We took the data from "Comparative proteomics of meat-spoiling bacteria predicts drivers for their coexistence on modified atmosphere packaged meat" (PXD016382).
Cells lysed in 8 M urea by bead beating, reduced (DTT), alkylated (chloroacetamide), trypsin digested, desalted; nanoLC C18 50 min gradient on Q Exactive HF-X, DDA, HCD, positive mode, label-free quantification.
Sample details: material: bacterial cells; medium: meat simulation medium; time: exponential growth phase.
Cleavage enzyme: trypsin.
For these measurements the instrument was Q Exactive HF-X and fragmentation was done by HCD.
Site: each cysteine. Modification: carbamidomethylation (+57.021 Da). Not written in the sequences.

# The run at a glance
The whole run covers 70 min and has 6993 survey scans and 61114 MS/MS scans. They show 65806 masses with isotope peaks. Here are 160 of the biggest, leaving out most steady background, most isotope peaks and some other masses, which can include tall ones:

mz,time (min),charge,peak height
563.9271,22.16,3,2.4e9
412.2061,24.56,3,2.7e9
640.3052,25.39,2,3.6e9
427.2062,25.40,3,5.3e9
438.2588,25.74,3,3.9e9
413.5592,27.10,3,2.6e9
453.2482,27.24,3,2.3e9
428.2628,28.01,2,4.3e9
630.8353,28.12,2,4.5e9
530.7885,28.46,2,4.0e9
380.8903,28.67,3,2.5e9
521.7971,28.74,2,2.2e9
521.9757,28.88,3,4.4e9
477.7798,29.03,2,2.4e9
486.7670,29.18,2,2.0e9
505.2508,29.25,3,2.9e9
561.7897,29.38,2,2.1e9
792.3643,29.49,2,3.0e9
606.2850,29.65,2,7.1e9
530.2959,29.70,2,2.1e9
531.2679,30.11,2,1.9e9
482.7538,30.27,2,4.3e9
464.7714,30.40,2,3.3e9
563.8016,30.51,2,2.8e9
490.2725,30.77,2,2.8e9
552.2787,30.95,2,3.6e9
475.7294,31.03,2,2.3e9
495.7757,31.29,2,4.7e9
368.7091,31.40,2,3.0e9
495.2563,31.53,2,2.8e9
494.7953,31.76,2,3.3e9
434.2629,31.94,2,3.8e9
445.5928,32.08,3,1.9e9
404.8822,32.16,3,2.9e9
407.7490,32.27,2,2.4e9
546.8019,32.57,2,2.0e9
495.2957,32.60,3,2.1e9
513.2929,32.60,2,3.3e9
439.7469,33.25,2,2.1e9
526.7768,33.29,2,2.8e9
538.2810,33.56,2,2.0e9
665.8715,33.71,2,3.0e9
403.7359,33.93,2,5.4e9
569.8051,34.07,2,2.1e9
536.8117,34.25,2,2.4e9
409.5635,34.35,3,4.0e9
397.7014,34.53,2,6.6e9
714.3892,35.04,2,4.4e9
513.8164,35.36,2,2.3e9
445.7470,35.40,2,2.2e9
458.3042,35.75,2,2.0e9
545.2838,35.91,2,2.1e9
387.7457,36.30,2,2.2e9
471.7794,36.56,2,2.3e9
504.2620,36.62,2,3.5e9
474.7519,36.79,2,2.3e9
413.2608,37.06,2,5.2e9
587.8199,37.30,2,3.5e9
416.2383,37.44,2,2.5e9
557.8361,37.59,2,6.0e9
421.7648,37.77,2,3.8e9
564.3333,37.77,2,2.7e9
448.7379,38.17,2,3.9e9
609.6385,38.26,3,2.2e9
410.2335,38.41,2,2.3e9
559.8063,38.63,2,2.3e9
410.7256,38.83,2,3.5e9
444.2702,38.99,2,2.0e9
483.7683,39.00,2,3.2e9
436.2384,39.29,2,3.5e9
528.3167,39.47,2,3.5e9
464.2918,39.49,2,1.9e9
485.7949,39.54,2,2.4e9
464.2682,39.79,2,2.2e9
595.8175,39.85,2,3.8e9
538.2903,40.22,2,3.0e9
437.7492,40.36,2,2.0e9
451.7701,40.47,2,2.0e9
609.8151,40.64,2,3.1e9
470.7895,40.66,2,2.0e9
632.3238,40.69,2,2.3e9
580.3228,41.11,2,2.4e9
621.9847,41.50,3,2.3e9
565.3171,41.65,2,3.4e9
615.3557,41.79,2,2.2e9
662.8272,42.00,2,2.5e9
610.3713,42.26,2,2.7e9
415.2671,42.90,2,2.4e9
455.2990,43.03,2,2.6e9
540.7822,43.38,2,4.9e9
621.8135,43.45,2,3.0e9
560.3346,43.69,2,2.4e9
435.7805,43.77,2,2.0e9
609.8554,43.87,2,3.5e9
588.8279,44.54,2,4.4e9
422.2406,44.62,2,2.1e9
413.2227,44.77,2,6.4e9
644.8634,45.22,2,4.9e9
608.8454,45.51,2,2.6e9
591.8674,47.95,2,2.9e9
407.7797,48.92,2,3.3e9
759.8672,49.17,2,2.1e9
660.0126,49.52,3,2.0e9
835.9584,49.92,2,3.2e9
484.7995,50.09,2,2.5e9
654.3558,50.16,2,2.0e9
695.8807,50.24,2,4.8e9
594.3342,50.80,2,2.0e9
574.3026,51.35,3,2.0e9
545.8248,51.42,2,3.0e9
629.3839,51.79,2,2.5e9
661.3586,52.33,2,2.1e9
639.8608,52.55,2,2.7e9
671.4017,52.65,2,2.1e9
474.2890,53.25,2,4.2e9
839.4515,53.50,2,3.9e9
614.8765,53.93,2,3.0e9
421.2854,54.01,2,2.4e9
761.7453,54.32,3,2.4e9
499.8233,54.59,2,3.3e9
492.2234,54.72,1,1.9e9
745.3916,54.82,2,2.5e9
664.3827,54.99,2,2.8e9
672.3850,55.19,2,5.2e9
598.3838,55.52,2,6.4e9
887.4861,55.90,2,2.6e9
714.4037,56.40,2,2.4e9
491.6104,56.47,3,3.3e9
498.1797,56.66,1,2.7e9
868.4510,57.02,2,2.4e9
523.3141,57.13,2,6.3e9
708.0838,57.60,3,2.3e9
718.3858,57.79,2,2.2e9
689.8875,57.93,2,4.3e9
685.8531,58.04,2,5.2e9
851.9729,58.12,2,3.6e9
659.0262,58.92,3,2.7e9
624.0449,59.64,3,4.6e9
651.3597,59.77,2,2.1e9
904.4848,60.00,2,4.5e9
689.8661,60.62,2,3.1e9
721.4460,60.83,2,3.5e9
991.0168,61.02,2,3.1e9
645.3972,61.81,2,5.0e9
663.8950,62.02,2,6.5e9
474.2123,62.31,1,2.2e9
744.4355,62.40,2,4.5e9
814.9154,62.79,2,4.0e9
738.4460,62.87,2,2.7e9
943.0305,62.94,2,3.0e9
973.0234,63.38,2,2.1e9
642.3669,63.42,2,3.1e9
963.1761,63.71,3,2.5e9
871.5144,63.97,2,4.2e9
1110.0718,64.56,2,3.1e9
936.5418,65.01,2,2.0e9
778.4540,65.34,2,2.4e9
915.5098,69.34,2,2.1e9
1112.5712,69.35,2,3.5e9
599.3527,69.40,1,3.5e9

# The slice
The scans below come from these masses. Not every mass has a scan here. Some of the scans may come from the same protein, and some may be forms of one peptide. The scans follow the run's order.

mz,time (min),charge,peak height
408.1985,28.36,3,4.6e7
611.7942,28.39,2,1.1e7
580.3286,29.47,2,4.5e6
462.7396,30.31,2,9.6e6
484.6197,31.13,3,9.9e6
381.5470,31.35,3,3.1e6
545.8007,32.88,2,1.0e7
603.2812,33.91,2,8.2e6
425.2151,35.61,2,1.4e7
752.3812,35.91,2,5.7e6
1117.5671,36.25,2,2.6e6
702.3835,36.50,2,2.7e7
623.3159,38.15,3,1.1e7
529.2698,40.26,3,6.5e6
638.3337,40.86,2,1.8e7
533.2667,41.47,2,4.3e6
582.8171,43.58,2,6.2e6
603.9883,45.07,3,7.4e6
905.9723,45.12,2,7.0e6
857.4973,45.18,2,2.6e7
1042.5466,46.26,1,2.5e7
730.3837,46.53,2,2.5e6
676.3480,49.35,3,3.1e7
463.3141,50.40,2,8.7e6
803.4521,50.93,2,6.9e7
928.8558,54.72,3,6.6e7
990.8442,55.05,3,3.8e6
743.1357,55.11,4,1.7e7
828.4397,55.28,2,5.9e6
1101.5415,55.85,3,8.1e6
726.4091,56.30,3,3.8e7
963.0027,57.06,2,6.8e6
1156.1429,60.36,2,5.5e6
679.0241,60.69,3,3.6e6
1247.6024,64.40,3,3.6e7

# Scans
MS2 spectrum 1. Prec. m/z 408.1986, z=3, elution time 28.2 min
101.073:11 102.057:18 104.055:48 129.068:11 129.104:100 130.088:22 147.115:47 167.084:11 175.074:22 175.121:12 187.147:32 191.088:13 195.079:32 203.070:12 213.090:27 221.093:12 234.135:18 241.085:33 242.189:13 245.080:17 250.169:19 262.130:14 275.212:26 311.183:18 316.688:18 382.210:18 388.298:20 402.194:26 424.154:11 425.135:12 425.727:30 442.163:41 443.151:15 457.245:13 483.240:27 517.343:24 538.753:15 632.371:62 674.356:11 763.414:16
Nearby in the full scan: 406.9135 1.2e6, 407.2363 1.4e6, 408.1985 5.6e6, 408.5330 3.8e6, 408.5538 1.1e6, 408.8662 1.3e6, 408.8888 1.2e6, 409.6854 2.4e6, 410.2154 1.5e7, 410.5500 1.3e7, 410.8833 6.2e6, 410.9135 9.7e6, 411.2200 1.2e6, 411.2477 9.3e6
Match: QEDSMDELKK (secure)
From: Iron ABC transporter substrate-binding protein (CKN69_11955, A0A7Z8CYP6)
What each peak is: 129.10 = y(1)-H2O; 632.37 = y(5); 104.06 = imm(M); 147.12 = y(1); 442.16 = b(4)-H2O; 241.09 = b(2)-NH3; 425.73 = y(7)^2; 483.24 = y(8)^2; 275.21 = y(2); 402.19 = p-H2O^3; 517.34 = y(4); 175.07 = internal-DS-CO; 130.09 = y(1)-NH3; 388.30 = y(3); 250.17 = y(4)-H2O^2; 382.21 = y(6)^2; 102.06 = imm(E); 316.69 = y(5)^2; 245.08 = internal-ED; 763.41 = y(6); 538.75 = y(9)-H2O^2; 443.15 = b(4)-NH3; 242.19 = internal-LK; 203.07 = internal-DS; 101.07 = a(1)

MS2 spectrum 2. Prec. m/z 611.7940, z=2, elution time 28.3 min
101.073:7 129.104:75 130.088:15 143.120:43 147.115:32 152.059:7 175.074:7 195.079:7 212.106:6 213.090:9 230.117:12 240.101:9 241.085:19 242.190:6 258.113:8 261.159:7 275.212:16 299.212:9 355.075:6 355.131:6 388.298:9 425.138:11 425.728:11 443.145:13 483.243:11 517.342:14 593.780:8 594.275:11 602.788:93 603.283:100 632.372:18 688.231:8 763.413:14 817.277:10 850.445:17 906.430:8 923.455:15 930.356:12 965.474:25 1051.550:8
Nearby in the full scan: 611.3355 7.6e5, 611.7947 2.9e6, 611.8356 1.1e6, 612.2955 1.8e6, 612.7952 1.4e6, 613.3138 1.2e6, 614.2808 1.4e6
The same neutral mass as scan 1, at another charge and at about the same time. Shared peaks include that scan's y(1), y(2), y(3), y(4), y(5), y(6), y(7)^2 and y(8)^2.
Match: QEDSMDELKK (secure)
From: Iron ABC transporter substrate-binding protein (CKN69_11955, A0A7Z8CYP6)
What each peak is: 603.28 = p-NH3^2; 602.79 = p-H2O^2; 129.10 = y(1)-H2O; 147.12 = y(1); 965.47 = y(8); 241.09 = b(2)-NH3; 632.37 = y(5); 850.45 = y(7); 275.21 = y(2); 130.09 = y(1)-NH3; 763.41 = y(6); 517.34 = y(4); 443.15 = b(4)-NH3; 230.12 = a(2); 483.24 = y(8)^2; 425.73 = y(7)^2; 817.28 = b(7)-H2O; 388.30 = y(3); 240.10 = b(2)-H2O; 258.11 = b(2); 688.23 = b(6)-H2O; 101.07 = a(1); 355.13 = b(3)-H2O; 242.19 = internal-LK

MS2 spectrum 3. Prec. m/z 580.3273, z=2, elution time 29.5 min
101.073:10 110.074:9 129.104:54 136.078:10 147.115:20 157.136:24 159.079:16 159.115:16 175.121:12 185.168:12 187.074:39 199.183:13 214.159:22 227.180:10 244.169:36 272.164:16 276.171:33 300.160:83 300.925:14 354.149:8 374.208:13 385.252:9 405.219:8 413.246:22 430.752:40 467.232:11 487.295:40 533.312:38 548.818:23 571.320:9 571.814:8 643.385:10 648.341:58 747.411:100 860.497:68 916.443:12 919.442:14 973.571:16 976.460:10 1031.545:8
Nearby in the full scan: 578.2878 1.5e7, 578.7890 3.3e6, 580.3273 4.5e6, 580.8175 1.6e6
Match: GEIIVDKETR (secure)
From: Phage transcriptional regulator, ArpU family (CKN69_07740, A0A5F0MDS4)
What each peak is: 747.41 = y(6); 300.16 = b(3); 860.50 = y(7); 648.34 = y(5); 487.30 = y(8)^2; 430.75 = y(7)^2; 187.07 = b(2); 533.31 = y(4); 276.17 = y(2); 413.25 = b(4); 272.16 = a(3); 159.08 = a(2); 374.21 = y(6)^2; 199.18 = internal-II-CO; 175.12 = y(1); 227.18 = internal-II; 571.32 = p-H2O^2; 385.25 = a(4); 405.22 = y(3); 571.81 = p-NH3^2

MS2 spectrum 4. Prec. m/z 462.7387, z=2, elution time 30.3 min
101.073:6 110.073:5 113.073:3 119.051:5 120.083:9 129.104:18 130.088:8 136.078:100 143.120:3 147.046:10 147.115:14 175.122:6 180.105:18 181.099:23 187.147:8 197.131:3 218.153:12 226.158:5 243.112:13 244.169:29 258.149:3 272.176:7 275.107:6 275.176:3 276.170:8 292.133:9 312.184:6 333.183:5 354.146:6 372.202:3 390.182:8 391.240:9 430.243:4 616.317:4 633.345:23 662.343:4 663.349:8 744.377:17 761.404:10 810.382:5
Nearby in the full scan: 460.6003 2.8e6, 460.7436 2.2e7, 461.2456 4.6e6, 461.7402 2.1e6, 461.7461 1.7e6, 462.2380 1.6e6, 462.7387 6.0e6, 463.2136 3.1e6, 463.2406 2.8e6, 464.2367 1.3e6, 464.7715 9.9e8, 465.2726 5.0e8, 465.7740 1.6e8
Match: YQNQFPK (secure)
From: 3-oxoacyl-ACP reductase (CKN69_12485, A0A7Z8CWL8)
What each peak is: 136.08 = imm(Y); 244.17 = y(2); 633.35 = y(5); 129.10 = y(1)-H2O; 744.38 = y(6)-NH3; 147.12 = y(1); 243.11 = internal-QN; 761.40 = y(6); 292.13 = b(2); 120.08 = imm(F); 391.24 = y(3); 130.09 = y(1)-NH3; 390.18 = internal-NQF; 101.07 = imm(Q); 275.11 = b(2)-NH3; 226.16 = y(2)-H2O; 616.32 = y(5)-NH3

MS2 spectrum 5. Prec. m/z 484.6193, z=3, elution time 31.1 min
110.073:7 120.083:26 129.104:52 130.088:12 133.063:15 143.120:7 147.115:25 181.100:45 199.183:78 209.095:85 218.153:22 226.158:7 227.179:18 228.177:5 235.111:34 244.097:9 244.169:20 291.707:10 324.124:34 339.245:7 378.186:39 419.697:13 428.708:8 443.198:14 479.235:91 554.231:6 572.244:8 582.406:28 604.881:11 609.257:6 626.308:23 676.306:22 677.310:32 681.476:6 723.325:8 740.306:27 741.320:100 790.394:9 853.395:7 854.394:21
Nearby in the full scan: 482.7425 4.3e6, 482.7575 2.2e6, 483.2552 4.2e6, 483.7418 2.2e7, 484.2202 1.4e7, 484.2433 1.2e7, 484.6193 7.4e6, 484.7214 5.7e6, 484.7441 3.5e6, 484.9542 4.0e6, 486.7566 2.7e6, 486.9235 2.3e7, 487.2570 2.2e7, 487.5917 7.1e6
Match: DQNGEVKVPLKPK (probable)
From: Iron ABC transporter substrate-binding protein (CKN69_11955, A0A7Z8CYP6)
What each peak is: 129.10 = y(1)-H2O; 582.41 = y(5); 147.12 = y(1); 244.17 = y(2); 130.09 = y(1)-NH3; 604.88 = y(11)^2; 291.71 = y(5)^2; 244.10 = b(2); 226.16 = y(2)-H2O; 681.48 = y(6)

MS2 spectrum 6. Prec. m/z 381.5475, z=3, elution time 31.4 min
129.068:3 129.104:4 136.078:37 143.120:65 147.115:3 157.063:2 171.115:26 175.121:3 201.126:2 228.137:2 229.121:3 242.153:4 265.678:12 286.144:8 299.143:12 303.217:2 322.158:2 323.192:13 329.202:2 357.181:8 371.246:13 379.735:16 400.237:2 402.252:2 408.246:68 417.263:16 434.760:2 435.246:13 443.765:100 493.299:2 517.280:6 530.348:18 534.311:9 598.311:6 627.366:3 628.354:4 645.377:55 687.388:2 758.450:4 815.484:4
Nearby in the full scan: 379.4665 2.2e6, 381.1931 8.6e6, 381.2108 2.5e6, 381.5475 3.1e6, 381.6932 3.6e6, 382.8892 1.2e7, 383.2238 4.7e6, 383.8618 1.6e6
Match: unidentified

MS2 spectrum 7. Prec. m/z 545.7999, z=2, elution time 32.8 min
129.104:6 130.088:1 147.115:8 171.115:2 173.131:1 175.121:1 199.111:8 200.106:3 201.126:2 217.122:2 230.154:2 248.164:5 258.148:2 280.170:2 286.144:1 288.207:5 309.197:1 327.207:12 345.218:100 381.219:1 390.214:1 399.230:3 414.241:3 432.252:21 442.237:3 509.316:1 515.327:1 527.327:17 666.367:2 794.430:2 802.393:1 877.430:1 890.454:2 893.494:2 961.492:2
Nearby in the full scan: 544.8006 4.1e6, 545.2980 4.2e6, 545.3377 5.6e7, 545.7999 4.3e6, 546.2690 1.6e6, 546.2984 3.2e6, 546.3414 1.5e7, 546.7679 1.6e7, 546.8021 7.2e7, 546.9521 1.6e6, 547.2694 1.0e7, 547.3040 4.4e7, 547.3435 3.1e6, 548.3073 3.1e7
Match: unidentified

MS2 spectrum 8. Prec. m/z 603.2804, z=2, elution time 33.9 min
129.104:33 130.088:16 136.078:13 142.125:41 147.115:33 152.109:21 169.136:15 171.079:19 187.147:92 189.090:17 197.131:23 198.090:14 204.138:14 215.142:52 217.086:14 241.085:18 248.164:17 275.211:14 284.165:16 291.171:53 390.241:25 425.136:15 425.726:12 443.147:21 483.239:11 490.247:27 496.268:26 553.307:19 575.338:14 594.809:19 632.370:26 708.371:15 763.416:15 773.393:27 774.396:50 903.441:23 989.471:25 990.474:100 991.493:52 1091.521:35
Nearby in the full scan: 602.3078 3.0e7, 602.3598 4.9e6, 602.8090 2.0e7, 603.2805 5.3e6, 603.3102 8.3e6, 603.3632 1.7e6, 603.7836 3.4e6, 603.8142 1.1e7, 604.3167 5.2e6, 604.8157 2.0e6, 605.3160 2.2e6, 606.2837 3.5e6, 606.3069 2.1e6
Relative to scan 2, this peptide measures about 17.03 Da lighter. Recurring here: that scan's y(1), y(2), y(5), y(6), y(7)^2 and y(8)^2. Shifted by that mass: that scan's b(2) to 241.09.
Match: (-17.03)-QEDSMDELKK (secure)
From: Iron ABC transporter substrate-binding protein (CKN69_11955, A0A7Z8CYP6)
What each peak is: 147.12 = y(1); 129.10 = y(1)-H2O; 632.37 = y(5); 443.15 = b(4); 241.09 = b(2); 130.09 = y(1)-NH3; 425.14 = b(4)-H2O; 763.42 = y(6); 275.21 = y(2); 425.73 = y(7)^2; 483.24 = y(8)^2
Probable second peptide in the scan: LTSEGYYVSGK [z=2] - 204.14 = y(2); 215.14 = b(2); 291.17 = y(3); 390.24 = y(4); 553.31 = y(5); 773.39 = y(7); 989.47 = y(9)

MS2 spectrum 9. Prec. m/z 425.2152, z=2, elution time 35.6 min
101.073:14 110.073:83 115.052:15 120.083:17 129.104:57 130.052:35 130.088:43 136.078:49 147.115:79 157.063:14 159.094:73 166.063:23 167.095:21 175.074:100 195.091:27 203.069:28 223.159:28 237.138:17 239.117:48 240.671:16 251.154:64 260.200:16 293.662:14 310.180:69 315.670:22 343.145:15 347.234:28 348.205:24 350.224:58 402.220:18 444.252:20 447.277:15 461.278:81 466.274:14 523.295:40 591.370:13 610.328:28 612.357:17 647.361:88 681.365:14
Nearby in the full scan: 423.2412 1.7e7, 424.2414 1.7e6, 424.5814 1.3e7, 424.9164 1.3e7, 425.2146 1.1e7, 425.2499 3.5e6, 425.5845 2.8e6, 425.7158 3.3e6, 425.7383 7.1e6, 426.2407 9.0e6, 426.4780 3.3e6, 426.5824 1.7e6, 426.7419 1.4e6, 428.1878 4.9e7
Match: DSWNSIK (secure)
From: Iron ABC transporter substrate-binding protein (CKN69_11955, A0A7Z8CYP6)
What each peak is: 175.07 = a(2); 647.36 = y(5); 461.28 = y(4); 147.12 = y(1); 159.09 = imm(W); 129.10 = y(1)-H2O; 130.09 = y(1)-NH3; 203.07 = b(2); 347.23 = y(3); 315.67 = y(5)-NH3^2; 444.25 = y(4)-NH3; 260.20 = y(2)
Probable second peptide in the scan: VLHIQASGGVYK [z=3] - 310.18 = y(2); 350.22 = b(3); 466.27 = y(4); 523.30 = y(5); 591.37 = b(5); 610.33 = y(6); 681.37 = y(7)

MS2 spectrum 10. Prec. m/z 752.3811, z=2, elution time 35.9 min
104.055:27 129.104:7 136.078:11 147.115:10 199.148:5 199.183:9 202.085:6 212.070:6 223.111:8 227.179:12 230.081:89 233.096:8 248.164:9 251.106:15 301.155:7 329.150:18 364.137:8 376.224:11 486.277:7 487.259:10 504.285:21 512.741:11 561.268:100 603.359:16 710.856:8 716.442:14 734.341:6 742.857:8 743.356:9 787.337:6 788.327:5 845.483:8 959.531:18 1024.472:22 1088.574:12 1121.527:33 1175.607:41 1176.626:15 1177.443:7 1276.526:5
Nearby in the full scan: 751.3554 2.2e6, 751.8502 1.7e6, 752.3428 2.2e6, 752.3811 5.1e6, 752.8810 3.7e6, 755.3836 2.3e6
Match: DNVSENELVQQTK (secure)
From: Iron ABC transporter substrate-binding protein (CKN69_11955, A0A7Z8CYP6)
What each peak is: 230.08 = b(2); 1175.61 = y(10); 504.29 = y(4); 329.15 = b(3); 959.53 = y(8); 603.36 = y(5); 716.44 = y(6); 1088.57 = y(9); 376.22 = y(3); 147.12 = y(1); 487.26 = y(4)-NH3; 248.16 = y(2); 845.48 = y(7); 486.28 = y(4)-H2O; 129.10 = y(1)-H2O; 301.16 = a(3); 212.07 = b(2)-H2O; 202.09 = a(2)

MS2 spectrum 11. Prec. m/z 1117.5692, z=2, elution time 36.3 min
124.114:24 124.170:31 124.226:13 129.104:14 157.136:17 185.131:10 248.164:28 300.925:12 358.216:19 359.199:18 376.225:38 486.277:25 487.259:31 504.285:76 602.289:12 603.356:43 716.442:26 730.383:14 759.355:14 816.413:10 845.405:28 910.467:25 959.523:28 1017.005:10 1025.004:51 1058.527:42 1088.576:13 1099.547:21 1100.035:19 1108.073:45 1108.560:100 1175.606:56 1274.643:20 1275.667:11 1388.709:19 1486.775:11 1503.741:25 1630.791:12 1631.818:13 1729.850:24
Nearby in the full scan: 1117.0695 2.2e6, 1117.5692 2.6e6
Match: AIGGDTSKDNVSENELVQQTK isolated at M+1 (secure)
From: Iron ABC transporter substrate-binding protein (CKN69_11955, A0A7Z8CYP6)
What each peak is: 1108.56 = p-NH3^2; 504.29 = y(4); 1175.61 = y(10); 1025.00 = y(19)^2; 1108.07 = p-H2O^2; 603.36 = y(5); 1058.53 = b(11); 376.23 = y(3); 487.26 = y(4)-NH3; 845.41 = b(9); 959.52 = y(8); 248.16 = y(2); 716.44 = y(6); 486.28 = y(4)-H2O; 1503.74 = y(13); 910.47 = y(16)^2; 1729.85 = b(17); 1388.71 = y(12); 358.22 = y(3)-H2O; 359.20 = y(3)-NH3; 157.14 = a(2); 759.36 = b(15)^2; 129.10 = y(1)-H2O; 730.38 = b(8); 1088.58 = y(9); 1631.82 = y(14); 602.29 = b(7); 1630.79 = b(16); 185.13 = b(2); 816.41 = y(14)^2

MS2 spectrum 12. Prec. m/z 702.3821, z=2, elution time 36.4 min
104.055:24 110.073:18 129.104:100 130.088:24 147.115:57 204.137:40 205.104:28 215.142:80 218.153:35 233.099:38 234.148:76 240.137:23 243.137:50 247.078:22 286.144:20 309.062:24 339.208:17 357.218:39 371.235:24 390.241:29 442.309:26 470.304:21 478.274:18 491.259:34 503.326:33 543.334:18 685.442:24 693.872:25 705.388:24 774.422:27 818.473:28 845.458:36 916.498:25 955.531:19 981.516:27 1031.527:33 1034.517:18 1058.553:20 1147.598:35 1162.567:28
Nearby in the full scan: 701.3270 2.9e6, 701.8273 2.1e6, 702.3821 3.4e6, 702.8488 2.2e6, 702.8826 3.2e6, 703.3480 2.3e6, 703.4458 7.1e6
Match: KQLDELSNEISK (probable)
From: Iron ABC transporter substrate-binding protein (CKN69_11955, A0A7Z8CYP6)
What each peak is: 234.15 = y(2); 147.12 = y(1); 1147.60 = y(10); 693.87 = p-NH3^2; 130.09 = y(1)-NH3; 240.14 = b(2)-NH3; 1034.52 = y(9)

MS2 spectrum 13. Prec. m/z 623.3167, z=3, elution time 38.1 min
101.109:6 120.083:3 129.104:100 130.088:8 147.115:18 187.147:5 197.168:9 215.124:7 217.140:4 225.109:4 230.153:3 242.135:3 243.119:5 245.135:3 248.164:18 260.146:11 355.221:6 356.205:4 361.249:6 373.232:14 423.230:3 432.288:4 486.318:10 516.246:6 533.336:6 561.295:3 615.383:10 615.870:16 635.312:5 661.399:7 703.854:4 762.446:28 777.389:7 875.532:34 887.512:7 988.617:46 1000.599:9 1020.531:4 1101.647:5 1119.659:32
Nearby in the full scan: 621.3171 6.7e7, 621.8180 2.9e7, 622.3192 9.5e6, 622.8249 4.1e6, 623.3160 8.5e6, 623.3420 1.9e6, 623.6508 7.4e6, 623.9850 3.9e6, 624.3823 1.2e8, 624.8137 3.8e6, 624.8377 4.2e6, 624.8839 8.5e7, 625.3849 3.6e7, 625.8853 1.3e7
Match: ADKFESAGGLKEPDFEK (uncertain); or ADKFESAGGIKEPDFEK (outside chance)
The sequence fits with Ile and with Leu.
From: Iron ABC transporter substrate-binding protein (CKN69_11955, A0A7Z8CYP6)
What each peak is for the first candidate: 129.10 = y(1)-H2O; 147.12 = y(1); 130.09 = y(1)-NH3; 777.39 = y(14)^2; 101.11 = imm(K); 635.31 = y(5); 703.85 = y(13)^2; 423.23 = y(3); 561.30 = y(15)^3; 120.08 = imm(F)

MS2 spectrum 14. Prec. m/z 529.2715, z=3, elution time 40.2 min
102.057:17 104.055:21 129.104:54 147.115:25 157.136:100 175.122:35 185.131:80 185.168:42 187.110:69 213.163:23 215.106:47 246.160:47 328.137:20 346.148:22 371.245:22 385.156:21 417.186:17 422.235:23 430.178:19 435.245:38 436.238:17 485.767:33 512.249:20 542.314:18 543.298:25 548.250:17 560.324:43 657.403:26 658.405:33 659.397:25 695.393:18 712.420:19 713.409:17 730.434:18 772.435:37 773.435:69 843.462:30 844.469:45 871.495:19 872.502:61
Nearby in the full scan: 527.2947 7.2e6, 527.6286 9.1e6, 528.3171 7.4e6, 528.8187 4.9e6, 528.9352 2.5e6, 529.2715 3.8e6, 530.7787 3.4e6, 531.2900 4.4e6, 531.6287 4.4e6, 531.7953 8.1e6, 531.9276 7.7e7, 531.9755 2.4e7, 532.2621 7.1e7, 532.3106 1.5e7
Match: no reliable match

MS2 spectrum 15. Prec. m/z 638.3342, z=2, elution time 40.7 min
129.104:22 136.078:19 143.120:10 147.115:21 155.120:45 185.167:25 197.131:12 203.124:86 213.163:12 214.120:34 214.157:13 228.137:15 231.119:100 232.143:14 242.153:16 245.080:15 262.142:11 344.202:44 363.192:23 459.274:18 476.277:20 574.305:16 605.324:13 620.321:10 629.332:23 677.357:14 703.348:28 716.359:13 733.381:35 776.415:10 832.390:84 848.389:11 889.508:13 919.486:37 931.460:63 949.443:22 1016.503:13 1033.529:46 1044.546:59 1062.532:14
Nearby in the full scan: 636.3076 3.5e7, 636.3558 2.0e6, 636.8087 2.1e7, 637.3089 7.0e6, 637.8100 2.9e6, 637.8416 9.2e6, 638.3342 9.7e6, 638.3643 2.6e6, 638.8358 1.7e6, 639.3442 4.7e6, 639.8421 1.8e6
Match: QLDELSNEISK (probable)
From: Iron ABC transporter substrate-binding protein (CKN69_11955, A0A7Z8CYP6)
What each peak is: 919.49 = y(8); 629.33 = p-H2O^2; 129.10 = y(1)-H2O; 147.12 = y(1); 476.28 = y(4); 574.31 = y(10)^2; 242.15 = b(2); 677.36 = y(6); 1016.50 = y(9)-H2O; 214.16 = a(2)
Probable second peptide in the scan: VMLVEEDQVGR [z=2] - 231.12 = b(2); 232.14 = y(2); 344.20 = b(3); 459.27 = y(4); 703.35 = y(6); 832.39 = y(7); 931.46 = y(8); 1044.55 = y(9)

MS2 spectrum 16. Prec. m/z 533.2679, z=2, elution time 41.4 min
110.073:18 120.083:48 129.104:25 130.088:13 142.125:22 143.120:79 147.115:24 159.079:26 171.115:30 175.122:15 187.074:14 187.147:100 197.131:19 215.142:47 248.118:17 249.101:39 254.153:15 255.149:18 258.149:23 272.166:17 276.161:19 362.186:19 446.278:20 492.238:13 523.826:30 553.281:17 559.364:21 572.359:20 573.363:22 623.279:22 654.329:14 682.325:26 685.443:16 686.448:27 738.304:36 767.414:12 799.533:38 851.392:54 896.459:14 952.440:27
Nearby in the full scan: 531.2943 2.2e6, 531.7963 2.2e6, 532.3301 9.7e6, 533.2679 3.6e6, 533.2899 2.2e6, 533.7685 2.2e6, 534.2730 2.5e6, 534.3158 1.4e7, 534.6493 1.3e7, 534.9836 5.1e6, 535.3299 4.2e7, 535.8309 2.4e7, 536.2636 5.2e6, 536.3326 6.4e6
Match: LTLDMTDEK (secure)
From: 3-oxoacyl-ACP reductase (CKN69_12485, A0A7Z8CWL8)
What each peak is: 187.15 = a(2); 851.39 = y(7); 215.14 = b(2); 738.30 = y(6); 952.44 = y(8); 129.10 = y(1)-H2O; 147.12 = y(1); 258.15 = y(2)-H2O; 623.28 = y(5); 197.13 = b(2)-H2O; 276.16 = y(2); 492.24 = y(4); 130.09 = y(1)-NH3

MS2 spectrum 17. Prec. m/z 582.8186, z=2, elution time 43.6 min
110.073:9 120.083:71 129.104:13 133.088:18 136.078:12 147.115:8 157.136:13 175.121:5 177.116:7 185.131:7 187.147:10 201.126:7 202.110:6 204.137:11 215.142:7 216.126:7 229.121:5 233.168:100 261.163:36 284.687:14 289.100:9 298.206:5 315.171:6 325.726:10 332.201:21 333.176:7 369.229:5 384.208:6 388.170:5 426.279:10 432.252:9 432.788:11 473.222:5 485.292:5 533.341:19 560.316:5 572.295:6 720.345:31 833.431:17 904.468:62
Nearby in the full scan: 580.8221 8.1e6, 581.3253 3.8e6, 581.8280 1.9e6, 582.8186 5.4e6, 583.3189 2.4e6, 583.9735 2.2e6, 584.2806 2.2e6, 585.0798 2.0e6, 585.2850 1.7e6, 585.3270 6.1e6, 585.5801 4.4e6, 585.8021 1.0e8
Match: FIAICQVEGK (secure)
From: Sugar fermentation stimulation protein homolog (sfsA, A0A2R7ZYR7)
What each peak is: 233.17 = a(2); 120.08 = imm(F); 904.47 = y(8); 261.16 = b(2); 720.35 = y(6); 332.20 = b(3); 833.43 = y(7); 129.10 = y(1)-H2O; 157.14 = internal-IA-CO; 204.14 = y(2); 289.10 = internal-CQ; 432.25 = y(4); 147.12 = y(1); 185.13 = internal-IA; 201.13 = internal-VE-CO; 315.17 = y(3)-H2O; 388.17 = internal-CQV; 473.22 = internal-AICQ; 560.32 = y(5); 229.12 = internal-VE

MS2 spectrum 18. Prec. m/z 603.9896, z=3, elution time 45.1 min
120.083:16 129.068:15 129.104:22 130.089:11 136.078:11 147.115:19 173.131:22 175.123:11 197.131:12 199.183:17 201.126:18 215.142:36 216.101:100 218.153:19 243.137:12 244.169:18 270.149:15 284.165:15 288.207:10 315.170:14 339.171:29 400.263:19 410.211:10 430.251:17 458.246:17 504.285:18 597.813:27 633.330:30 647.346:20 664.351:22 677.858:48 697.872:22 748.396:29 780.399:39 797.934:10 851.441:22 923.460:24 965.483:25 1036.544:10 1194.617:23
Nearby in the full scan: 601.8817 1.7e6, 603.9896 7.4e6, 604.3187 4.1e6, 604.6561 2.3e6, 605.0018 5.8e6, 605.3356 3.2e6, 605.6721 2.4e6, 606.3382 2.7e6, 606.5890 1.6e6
Match: TNVTTVGTIFDKADEAK (secure)
From: Iron ABC transporter substrate-binding protein (CKN69_11955, A0A7Z8CYP6)
What each peak is: 216.10 = b(2); 215.14 = internal-TI; 748.40 = y(14)^2; 597.81 = y(11)^2; 923.46 = y(8); 1194.62 = y(11); 697.87 = y(13)^2; 129.10 = y(1)-H2O; 647.35 = y(12)^2; 147.12 = y(1); 218.15 = y(2); 201.13 = y(2)-NH3; 120.08 = imm(F); 315.17 = b(3); 197.13 = internal-TI-H2O; 130.09 = y(1)-NH3; 797.93 = y(15)^2; 1036.54 = y(9)

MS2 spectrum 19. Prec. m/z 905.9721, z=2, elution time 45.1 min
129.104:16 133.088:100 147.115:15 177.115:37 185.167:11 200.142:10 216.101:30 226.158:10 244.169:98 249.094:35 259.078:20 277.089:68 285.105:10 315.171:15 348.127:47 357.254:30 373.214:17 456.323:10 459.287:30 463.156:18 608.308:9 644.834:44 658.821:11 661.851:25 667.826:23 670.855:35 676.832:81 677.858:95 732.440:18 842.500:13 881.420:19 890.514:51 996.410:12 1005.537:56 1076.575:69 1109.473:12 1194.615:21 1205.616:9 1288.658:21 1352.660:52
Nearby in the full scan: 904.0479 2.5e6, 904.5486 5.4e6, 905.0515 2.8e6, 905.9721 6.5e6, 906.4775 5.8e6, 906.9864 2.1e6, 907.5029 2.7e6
Match: unknown

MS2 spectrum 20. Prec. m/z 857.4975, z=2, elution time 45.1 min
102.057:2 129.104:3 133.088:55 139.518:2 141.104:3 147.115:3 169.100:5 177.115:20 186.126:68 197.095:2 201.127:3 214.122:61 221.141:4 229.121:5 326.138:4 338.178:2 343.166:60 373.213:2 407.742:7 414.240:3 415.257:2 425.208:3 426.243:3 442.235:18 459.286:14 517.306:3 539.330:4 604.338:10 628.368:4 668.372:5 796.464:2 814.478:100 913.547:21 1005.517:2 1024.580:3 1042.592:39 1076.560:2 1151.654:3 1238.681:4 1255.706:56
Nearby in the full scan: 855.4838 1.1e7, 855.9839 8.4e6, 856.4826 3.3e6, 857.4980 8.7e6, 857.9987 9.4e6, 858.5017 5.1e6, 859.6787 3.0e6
Match: not identified

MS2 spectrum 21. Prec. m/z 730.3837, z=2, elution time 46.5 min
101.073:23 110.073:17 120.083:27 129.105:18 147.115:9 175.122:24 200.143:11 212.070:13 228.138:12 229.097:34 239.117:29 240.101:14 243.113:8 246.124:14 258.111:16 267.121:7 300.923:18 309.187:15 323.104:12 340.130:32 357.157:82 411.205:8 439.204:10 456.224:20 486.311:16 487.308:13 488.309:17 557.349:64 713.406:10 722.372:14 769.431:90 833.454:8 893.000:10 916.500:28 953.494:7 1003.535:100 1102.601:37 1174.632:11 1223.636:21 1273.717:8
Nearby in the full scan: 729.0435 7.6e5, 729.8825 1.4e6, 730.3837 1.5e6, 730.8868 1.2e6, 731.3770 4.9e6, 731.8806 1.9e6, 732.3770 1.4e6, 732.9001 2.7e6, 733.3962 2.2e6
Match: NNQVSFPDAPTLR isolated at M+1 (secure)
From: Sugar fermentation stimulation protein homolog (sfsA, A0A2R7ZYR7)
What each peak is: 1003.54 = y(9); 769.43 = y(7); 357.16 = b(3); 557.35 = y(5); 1102.60 = y(10); 229.10 = b(2); 340.13 = b(3)-NH3; 916.50 = y(8); 120.08 = imm(F); 175.12 = y(1); 101.07 = imm(Q); 456.22 = b(4); 486.31 = y(4); 212.07 = b(2)-NH3; 228.14 = internal-QV; 200.14 = internal-QV-CO; 439.20 = b(4)-NH3; 243.11 = internal-NQ

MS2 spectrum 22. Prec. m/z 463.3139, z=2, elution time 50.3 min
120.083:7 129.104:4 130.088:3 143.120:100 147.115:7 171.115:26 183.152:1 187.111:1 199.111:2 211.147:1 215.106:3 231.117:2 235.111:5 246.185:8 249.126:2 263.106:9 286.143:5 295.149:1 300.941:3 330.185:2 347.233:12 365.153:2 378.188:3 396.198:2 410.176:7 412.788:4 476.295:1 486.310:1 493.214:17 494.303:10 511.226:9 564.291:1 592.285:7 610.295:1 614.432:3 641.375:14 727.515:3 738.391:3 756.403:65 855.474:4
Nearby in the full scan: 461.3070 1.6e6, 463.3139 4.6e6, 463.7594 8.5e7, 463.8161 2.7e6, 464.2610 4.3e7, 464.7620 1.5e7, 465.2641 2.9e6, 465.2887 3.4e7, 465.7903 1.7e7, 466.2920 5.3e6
Match: TPLLLLQK (probable)
From: 3-oxoacyl-ACP reductase (CKN69_12485, A0A7Z8CWL8)
What each peak is: 171.12 = a(2); 147.12 = y(1); 129.10 = y(1)-H2O; 412.79 = y(7)^2; 614.43 = y(5); 727.52 = y(6); 130.09 = y(1)-NH3; 199.11 = b(2)
Probable second peptide in the scan: AVDFFTVK [z=2] - 246.19 = y(2); 286.14 = b(3); 347.23 = y(3); 494.30 = y(4); 641.38 = y(5); 756.40 = y(6); 855.47 = y(7)

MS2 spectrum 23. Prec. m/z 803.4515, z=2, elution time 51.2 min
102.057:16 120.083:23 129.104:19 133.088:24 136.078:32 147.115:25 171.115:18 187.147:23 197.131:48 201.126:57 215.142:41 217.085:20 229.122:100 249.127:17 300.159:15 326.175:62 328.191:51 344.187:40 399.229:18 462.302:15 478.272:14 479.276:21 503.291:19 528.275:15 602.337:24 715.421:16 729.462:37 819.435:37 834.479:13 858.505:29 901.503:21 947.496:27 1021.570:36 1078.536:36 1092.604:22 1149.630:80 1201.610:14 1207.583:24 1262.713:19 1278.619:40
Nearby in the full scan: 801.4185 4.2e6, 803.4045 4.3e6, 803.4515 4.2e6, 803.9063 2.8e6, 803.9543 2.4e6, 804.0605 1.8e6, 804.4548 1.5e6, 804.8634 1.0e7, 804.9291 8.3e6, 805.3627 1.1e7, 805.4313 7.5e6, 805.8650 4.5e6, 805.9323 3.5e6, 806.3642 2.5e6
Match: ITEIGAYEGPITLTK (secure)
From: Manganese transport regulator (CKN69_12375, A0A2R8A1G0)
What each peak is: 1149.63 = y(11); 326.18 = b(3)-H2O; 197.13 = b(2)-H2O; 215.14 = b(2); 344.19 = b(3); 729.46 = y(7); 1021.57 = y(9); 136.08 = imm(Y); 858.51 = y(8); 147.12 = y(1); 187.15 = a(2); 1092.60 = y(10); 129.10 = y(1)-H2O; 1262.71 = y(12); 171.12 = internal-IG; 102.06 = imm(E); 300.16 = internal-EIG; 462.30 = y(4)
Probable second peptide in the scan: DLVAEMQSTQNELK [z=2] - 229.12 = b(2); 328.19 = b(3); 399.23 = b(4); 503.29 = y(4); 528.28 = b(5); 819.44 = y(7); 947.50 = y(8); 1078.54 = y(9); 1207.58 = y(10); 1278.62 = y(11)

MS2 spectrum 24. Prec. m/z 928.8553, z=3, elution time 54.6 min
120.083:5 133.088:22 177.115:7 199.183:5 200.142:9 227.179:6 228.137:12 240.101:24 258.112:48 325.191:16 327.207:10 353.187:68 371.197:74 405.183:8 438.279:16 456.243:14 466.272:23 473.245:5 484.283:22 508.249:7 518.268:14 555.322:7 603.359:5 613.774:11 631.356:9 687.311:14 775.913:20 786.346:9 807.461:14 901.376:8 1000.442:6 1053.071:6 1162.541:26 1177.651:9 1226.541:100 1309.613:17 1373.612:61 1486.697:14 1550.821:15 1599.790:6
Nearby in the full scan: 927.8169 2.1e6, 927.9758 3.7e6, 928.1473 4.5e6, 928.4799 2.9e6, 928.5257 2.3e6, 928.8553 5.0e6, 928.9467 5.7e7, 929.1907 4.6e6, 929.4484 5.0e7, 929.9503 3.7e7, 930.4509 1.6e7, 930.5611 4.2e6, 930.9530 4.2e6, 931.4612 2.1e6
Match: unknown

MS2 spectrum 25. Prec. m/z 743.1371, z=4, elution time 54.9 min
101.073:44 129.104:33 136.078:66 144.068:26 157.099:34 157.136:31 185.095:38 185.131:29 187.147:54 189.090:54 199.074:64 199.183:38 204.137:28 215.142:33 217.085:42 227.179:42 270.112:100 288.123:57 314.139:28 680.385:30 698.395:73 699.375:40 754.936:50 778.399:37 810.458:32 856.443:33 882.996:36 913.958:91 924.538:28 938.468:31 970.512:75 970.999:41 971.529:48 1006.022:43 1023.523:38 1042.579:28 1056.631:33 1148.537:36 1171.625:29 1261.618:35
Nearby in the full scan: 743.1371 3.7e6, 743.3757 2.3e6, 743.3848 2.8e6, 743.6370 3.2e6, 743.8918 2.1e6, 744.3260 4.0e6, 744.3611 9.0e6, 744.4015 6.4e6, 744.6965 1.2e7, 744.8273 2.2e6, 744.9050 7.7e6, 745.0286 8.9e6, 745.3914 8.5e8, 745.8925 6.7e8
Match: EGYIDHTPYQGAQLTEAGLHEASILVR isolated at M+1 (uncertain)
From: Manganese transport regulator (CKN69_12375, A0A2R8A1G0), if the peptide is right
What each peak is: 698.40 = y(13)^2; 136.08 = imm(Y); 754.94 = y(14)^2; 883.00 = y(17)^2; 924.54 = y(8)

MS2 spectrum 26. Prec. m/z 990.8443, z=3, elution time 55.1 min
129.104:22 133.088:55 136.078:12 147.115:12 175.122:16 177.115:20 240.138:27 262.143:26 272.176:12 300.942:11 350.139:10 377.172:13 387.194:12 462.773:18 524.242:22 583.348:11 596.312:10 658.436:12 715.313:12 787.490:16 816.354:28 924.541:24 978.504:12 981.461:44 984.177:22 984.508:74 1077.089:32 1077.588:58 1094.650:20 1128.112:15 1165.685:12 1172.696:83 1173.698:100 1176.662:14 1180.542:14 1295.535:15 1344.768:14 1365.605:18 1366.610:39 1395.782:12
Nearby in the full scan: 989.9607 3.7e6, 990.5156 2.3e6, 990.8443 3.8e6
Match: EGYIDHTPYQGAQ(+0.98)LTEAGLHEASILVR isolated at M+1 (uncertain); or EGYIDHTPYQ(+0.98)GAQLTEAGLHEASILVR isolated at M+1 (outside chance); or EGYIDHTPYQGAQLTEAGLHEASILVR isolated at M+2 (outside chance)
A deamidated peptide is hard to tell from a heavier isotope of the unmodified one.
From: Manganese transport regulator (CKN69_12375, A0A2R8A1G0)
What each peak is for the first candidate: 984.51 = p-H2O^3; 1077.59 = y(20)^2; 924.54 = y(8); 1094.65 = y(10); 462.77 = y(8)^2; 175.12 = y(1); 1128.11 = y(21)^2; 715.31 = b(6); 1165.69 = y(11); 658.44 = y(6); 1395.78 = y(13); 136.08 = imm(Y); 583.35 = y(11)^2; 350.14 = b(3)

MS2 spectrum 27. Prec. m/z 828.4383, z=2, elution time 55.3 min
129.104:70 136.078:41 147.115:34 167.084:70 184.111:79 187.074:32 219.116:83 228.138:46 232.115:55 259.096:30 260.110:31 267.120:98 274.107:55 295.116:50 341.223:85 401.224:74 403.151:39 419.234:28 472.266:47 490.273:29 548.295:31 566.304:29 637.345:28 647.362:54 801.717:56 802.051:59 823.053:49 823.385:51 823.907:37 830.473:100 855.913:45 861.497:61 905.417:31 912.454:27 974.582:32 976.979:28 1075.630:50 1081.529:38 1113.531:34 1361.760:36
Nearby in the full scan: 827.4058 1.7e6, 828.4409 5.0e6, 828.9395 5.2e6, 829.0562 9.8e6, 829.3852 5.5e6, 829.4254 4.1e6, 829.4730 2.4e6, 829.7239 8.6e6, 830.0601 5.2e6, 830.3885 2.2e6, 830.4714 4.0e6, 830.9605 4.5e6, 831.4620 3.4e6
Match: YMTGQTLTISGGWLK (probable)
From: 3-oxoacyl-ACP reductase (CKN69_12485, A0A7Z8CWL8)
What each peak is: 267.12 = a(2); 129.10 = y(1)-H2O; 861.50 = y(8); 647.36 = y(6); 295.12 = b(2); 1075.63 = y(10); 136.08 = imm(Y); 1361.76 = y(13); 147.12 = y(1); 974.58 = y(9)

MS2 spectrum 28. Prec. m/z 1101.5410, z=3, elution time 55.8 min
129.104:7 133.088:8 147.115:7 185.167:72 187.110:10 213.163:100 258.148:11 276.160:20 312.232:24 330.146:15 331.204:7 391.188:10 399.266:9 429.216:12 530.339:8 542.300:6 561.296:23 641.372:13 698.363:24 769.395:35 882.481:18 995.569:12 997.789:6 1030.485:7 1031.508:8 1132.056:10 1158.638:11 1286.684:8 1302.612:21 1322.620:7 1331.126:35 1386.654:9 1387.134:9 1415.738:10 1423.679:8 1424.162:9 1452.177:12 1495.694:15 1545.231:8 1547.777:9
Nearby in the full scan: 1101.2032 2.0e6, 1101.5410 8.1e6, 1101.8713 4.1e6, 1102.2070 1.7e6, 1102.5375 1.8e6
Match: VIVSGGQGPDESDTEANVMEQYLIAHGIDEK isolated at M+1 (secure)
From: YdcF family protein (MX635_01140, A0AAW8R5D2)
What each peak is: 213.16 = b(2); 185.17 = a(2); 769.40 = y(7); 1331.13 = y(24)^2; 698.36 = y(6); 312.23 = b(3); 561.30 = y(5); 1302.61 = y(23)^2; 276.16 = y(2); 882.48 = y(8); 1495.69 = y(28)^2; 330.15 = internal-SGGQ; 641.37 = b(7); 995.57 = y(9); 1452.18 = y(27)^2; 258.15 = y(2)-H2O; 1158.64 = y(10); 1132.06 = y(20)^2; 1415.74 = y(12); 187.11 = internal-VS; 391.19 = y(3); 399.27 = b(4); 1286.68 = y(11); 1545.23 = y(29)^2; 129.10 = y(1)-H2O; 1030.49 = y(29)^3; 147.12 = y(1); 1322.62 = y(24)-NH3^2

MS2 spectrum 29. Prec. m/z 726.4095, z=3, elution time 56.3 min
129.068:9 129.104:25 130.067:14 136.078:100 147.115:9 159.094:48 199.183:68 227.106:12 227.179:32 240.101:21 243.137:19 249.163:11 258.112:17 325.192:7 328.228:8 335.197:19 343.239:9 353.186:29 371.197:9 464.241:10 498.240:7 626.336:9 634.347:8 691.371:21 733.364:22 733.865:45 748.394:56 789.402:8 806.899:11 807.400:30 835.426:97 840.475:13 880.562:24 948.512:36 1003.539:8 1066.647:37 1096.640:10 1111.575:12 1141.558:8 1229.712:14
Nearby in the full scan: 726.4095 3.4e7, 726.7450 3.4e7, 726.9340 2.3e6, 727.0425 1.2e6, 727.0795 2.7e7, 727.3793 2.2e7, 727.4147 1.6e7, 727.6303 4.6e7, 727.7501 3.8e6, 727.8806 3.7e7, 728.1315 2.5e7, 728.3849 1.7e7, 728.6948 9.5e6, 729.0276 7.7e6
Match: IITLKPDVWYLSGGGLESTK (secure)
From: Iron ABC transporter substrate-binding protein (CKN69_11955, A0A7Z8CYP6)
What each peak is: 136.08 = imm(Y); 835.43 = y(9); 199.18 = a(2); 748.39 = y(8); 1066.65 = b(9); 948.51 = y(10); 227.18 = b(2); 129.10 = y(1)-H2O; 880.56 = b(8); 691.37 = y(7); 243.14 = internal-LE; 335.20 = y(3); 1229.71 = b(10); 1111.58 = y(11); 464.24 = y(4); 147.12 = y(1); 343.24 = internal-TLK; 634.35 = y(6); 328.23 = b(3); 498.24 = internal-PDVW

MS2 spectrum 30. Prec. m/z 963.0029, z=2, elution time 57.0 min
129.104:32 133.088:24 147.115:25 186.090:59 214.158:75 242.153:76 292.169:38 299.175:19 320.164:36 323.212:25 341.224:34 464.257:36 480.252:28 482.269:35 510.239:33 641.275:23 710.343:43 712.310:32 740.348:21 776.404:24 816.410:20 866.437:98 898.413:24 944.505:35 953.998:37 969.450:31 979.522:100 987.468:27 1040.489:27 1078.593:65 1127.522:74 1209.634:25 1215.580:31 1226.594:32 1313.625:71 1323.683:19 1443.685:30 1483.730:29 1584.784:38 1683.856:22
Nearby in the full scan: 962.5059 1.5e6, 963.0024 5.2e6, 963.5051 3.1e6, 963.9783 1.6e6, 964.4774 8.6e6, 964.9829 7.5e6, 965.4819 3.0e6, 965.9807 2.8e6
Match: QIVTGLSVSAASVSEMMSK (secure)
From: Manganese transport regulator (CKN69_12375, A0A2R8A1G0)
What each peak is: 242.15 = b(2); 214.16 = a(2); 1127.52 = y(11); 1313.63 = y(13); 1584.78 = y(16); 954.00 = p-H2O^2; 482.27 = b(5)-NH3; 341.22 = b(3); 1226.59 = y(12); 129.10 = y(1)-H2O; 712.31 = y(6); 969.45 = y(9); 1483.73 = y(15); 1040.49 = y(10); 147.12 = y(1); 323.21 = b(3)-H2O; 898.41 = y(8); 1683.86 = y(17)

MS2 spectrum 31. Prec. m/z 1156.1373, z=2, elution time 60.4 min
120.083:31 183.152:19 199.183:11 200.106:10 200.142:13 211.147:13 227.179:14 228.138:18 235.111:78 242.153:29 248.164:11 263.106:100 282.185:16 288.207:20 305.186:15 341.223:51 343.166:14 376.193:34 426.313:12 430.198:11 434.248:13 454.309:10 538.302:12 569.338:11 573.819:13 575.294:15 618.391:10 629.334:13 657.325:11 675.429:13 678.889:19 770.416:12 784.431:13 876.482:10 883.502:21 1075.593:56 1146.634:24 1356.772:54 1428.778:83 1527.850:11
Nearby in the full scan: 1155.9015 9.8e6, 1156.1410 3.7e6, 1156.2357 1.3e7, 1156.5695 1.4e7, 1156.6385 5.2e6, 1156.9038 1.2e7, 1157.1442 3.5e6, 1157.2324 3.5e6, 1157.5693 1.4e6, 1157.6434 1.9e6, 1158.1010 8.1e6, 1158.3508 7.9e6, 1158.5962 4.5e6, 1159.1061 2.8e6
Match: LINIDSQVPNEIVEESLLTGK (probable)
From: Sugar fermentation stimulation protein homolog (sfsA, A0A2R7ZYR7)
What each peak is: 1428.78 = y(13); 341.22 = b(3); 883.50 = b(8); 305.19 = y(3); 227.18 = b(2); 343.17 = internal-NID; 784.43 = b(7); 426.31 = a(4); 1527.85 = y(14); 199.18 = a(2); 569.34 = b(5); 430.20 = internal-NIDS; 454.31 = b(4); 876.48 = y(8); 618.39 = y(6)

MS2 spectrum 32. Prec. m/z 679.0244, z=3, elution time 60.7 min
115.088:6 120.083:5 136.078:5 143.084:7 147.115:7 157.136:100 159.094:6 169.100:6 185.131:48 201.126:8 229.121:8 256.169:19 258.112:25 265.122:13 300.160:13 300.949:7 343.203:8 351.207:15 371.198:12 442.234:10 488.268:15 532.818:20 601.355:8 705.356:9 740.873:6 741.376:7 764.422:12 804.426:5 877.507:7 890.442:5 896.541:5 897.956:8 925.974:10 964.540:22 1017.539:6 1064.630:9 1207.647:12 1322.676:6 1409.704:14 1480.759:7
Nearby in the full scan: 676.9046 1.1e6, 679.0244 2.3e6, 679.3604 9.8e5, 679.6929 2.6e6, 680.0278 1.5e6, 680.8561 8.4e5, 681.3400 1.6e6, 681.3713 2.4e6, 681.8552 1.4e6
Match: AIAADLASDGWSLYLHGFK (secure)
From: 3-oxoacyl-ACP reductase (CKN69_12485, A0A7Z8CWL8)
What each peak is: 157.14 = a(2); 185.13 = b(2); 258.11 = internal-AAD; 964.54 = y(8); 256.17 = b(3); 351.21 = y(3); 488.27 = y(4); 1409.70 = y(12); 300.16 = internal-ADL; 371.20 = internal-IAAD; 764.42 = y(6); 1207.65 = y(10); 442.23 = b(5); 925.97 = y(17)^2; 705.36 = y(12)^2; 601.36 = y(5); 229.12 = internal-DL; 201.13 = internal-SL; 877.51 = y(7); 143.08 = internal-AA; 741.38 = y(13)^2 isotope; 147.12 = y(1); 1480.76 = y(13); 159.09 = imm(W); 740.87 = y(13)^2; 1322.68 = y(11); 115.09 = internal-AA-CO; 136.08 = imm(Y); 120.08 = imm(F); 890.44 = y(16)^2

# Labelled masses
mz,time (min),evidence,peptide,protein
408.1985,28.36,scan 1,QEDSMDELKK,Iron ABC transporter substrate-binding protein (A0A7Z8CYP6)
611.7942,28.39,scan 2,QEDSMDELKK,Iron ABC transporter substrate-binding protein (A0A7Z8CYP6)
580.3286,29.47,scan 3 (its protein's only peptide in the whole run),GEIIVDKETR,"Phage transcriptional regulator, ArpU family (A0A5F0MDS4) (rests on one peptide)"
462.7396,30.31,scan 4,YQNQFPK,3-oxoacyl-ACP reductase (A0A7Z8CWL8)
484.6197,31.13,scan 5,DQNGEVKVPLKPK,Iron ABC transporter substrate-binding protein (A0A7Z8CYP6)
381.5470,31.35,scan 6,not assigned,-
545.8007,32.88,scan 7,not assigned,-
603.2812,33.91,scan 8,(-17.03)-QEDSMDELKK,Iron ABC transporter substrate-binding protein (A0A7Z8CYP6)
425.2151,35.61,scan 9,DSWNSIK,Iron ABC transporter substrate-binding protein (A0A7Z8CYP6)
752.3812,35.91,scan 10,DNVSENELVQQTK,Iron ABC transporter substrate-binding protein (A0A7Z8CYP6)
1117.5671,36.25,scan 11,AIGGDTSKDNVSENELVQQTK isolated at M+1,Iron ABC transporter substrate-binding protein (A0A7Z8CYP6)
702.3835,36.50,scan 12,KQLDELSNEISK,Iron ABC transporter substrate-binding protein (A0A7Z8CYP6)
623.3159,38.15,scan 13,ADKFESAGGLKEPDFEK (I or L uncertain),Iron ABC transporter substrate-binding protein (A0A7Z8CYP6)
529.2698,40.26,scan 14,not assigned,-
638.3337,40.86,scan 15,QLDELSNEISK,Iron ABC transporter substrate-binding protein (A0A7Z8CYP6)
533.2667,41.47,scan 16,LTLDMTDEK,3-oxoacyl-ACP reductase (A0A7Z8CWL8)
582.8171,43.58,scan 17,FIAICQVEGK,sfsA
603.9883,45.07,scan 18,TNVTTVGTIFDKADEAK,Iron ABC transporter substrate-binding protein (A0A7Z8CYP6)
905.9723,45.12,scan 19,not assigned,-
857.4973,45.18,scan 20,not assigned,-
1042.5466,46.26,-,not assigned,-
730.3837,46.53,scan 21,NNQVSFPDAPTLR isolated at M+1,sfsA
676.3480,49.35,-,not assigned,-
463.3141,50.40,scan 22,TPLLLLQK,3-oxoacyl-ACP reductase (A0A7Z8CWL8)
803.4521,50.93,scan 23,ITEIGAYEGPITLTK,Manganese transport regulator (A0A2R8A1G0)
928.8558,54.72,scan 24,not assigned,-
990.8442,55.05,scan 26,EGYIDHTPYQGAQ(+0.98)LTEAGLHEASILVR isolated at M+1 (uncertain),Manganese transport regulator (A0A2R8A1G0)
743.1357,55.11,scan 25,EGYIDHTPYQGAQLTEAGLHEASILVR isolated at M+1 (uncertain),"Manganese transport regulator (A0A2R8A1G0), if the peptide is right"
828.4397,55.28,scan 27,YMTGQTLTISGGWLK,3-oxoacyl-ACP reductase (A0A7Z8CWL8)
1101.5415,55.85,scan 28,VIVSGGQGPDESDTEANVMEQYLIAHGIDEK isolated at M+1,YdcF family protein (A0AAW8R5D2)
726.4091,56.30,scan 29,IITLKPDVWYLSGGGLESTK,Iron ABC transporter substrate-binding protein (A0A7Z8CYP6)
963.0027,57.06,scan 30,QIVTGLSVSAASVSEMMSK,Manganese transport regulator (A0A2R8A1G0)
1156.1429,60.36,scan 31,LINIDSQVPNEIVEESLLTGK,sfsA
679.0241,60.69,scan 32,AIAADLASDGWSLYLHGFK,3-oxoacyl-ACP reductase (A0A7Z8CWL8)
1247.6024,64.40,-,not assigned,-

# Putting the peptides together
- Scans 1, 2, 5, 8, 9, 10, 11, 12, 13, 15, 18 and 29: 10 peptides of Iron ABC transporter substrate-binding protein (CKN69_11955, A0A7Z8CYP6). These scans cover residues 44-56, 95-111, 126-135, 148-183, 260-280 and 287-306 of its 317 residues.
- Scans 4, 16, 22, 27 and 32: 5 peptides of 3-oxoacyl-ACP reductase (CKN69_12485, A0A7Z8CWL8). These scans cover residues 16-34, 46-52, 58-66, 111-118 and 227-241 of its 241 residues.
- Scans 17, 21 and 31: 3 peptides of Sugar fermentation stimulation protein homolog (sfsA, A0A2R7ZYR7). These scans cover residues 19-28, 75-95 and 143-155 of its 234 residues.
- Scans 23, 26 and 30: 3 peptides of Manganese transport regulator (CKN69_12375, A0A2R8A1G0). These scans cover residues 26-44, 48-74 and 181-195 of its 215 residues. Scan 25 may belong here too.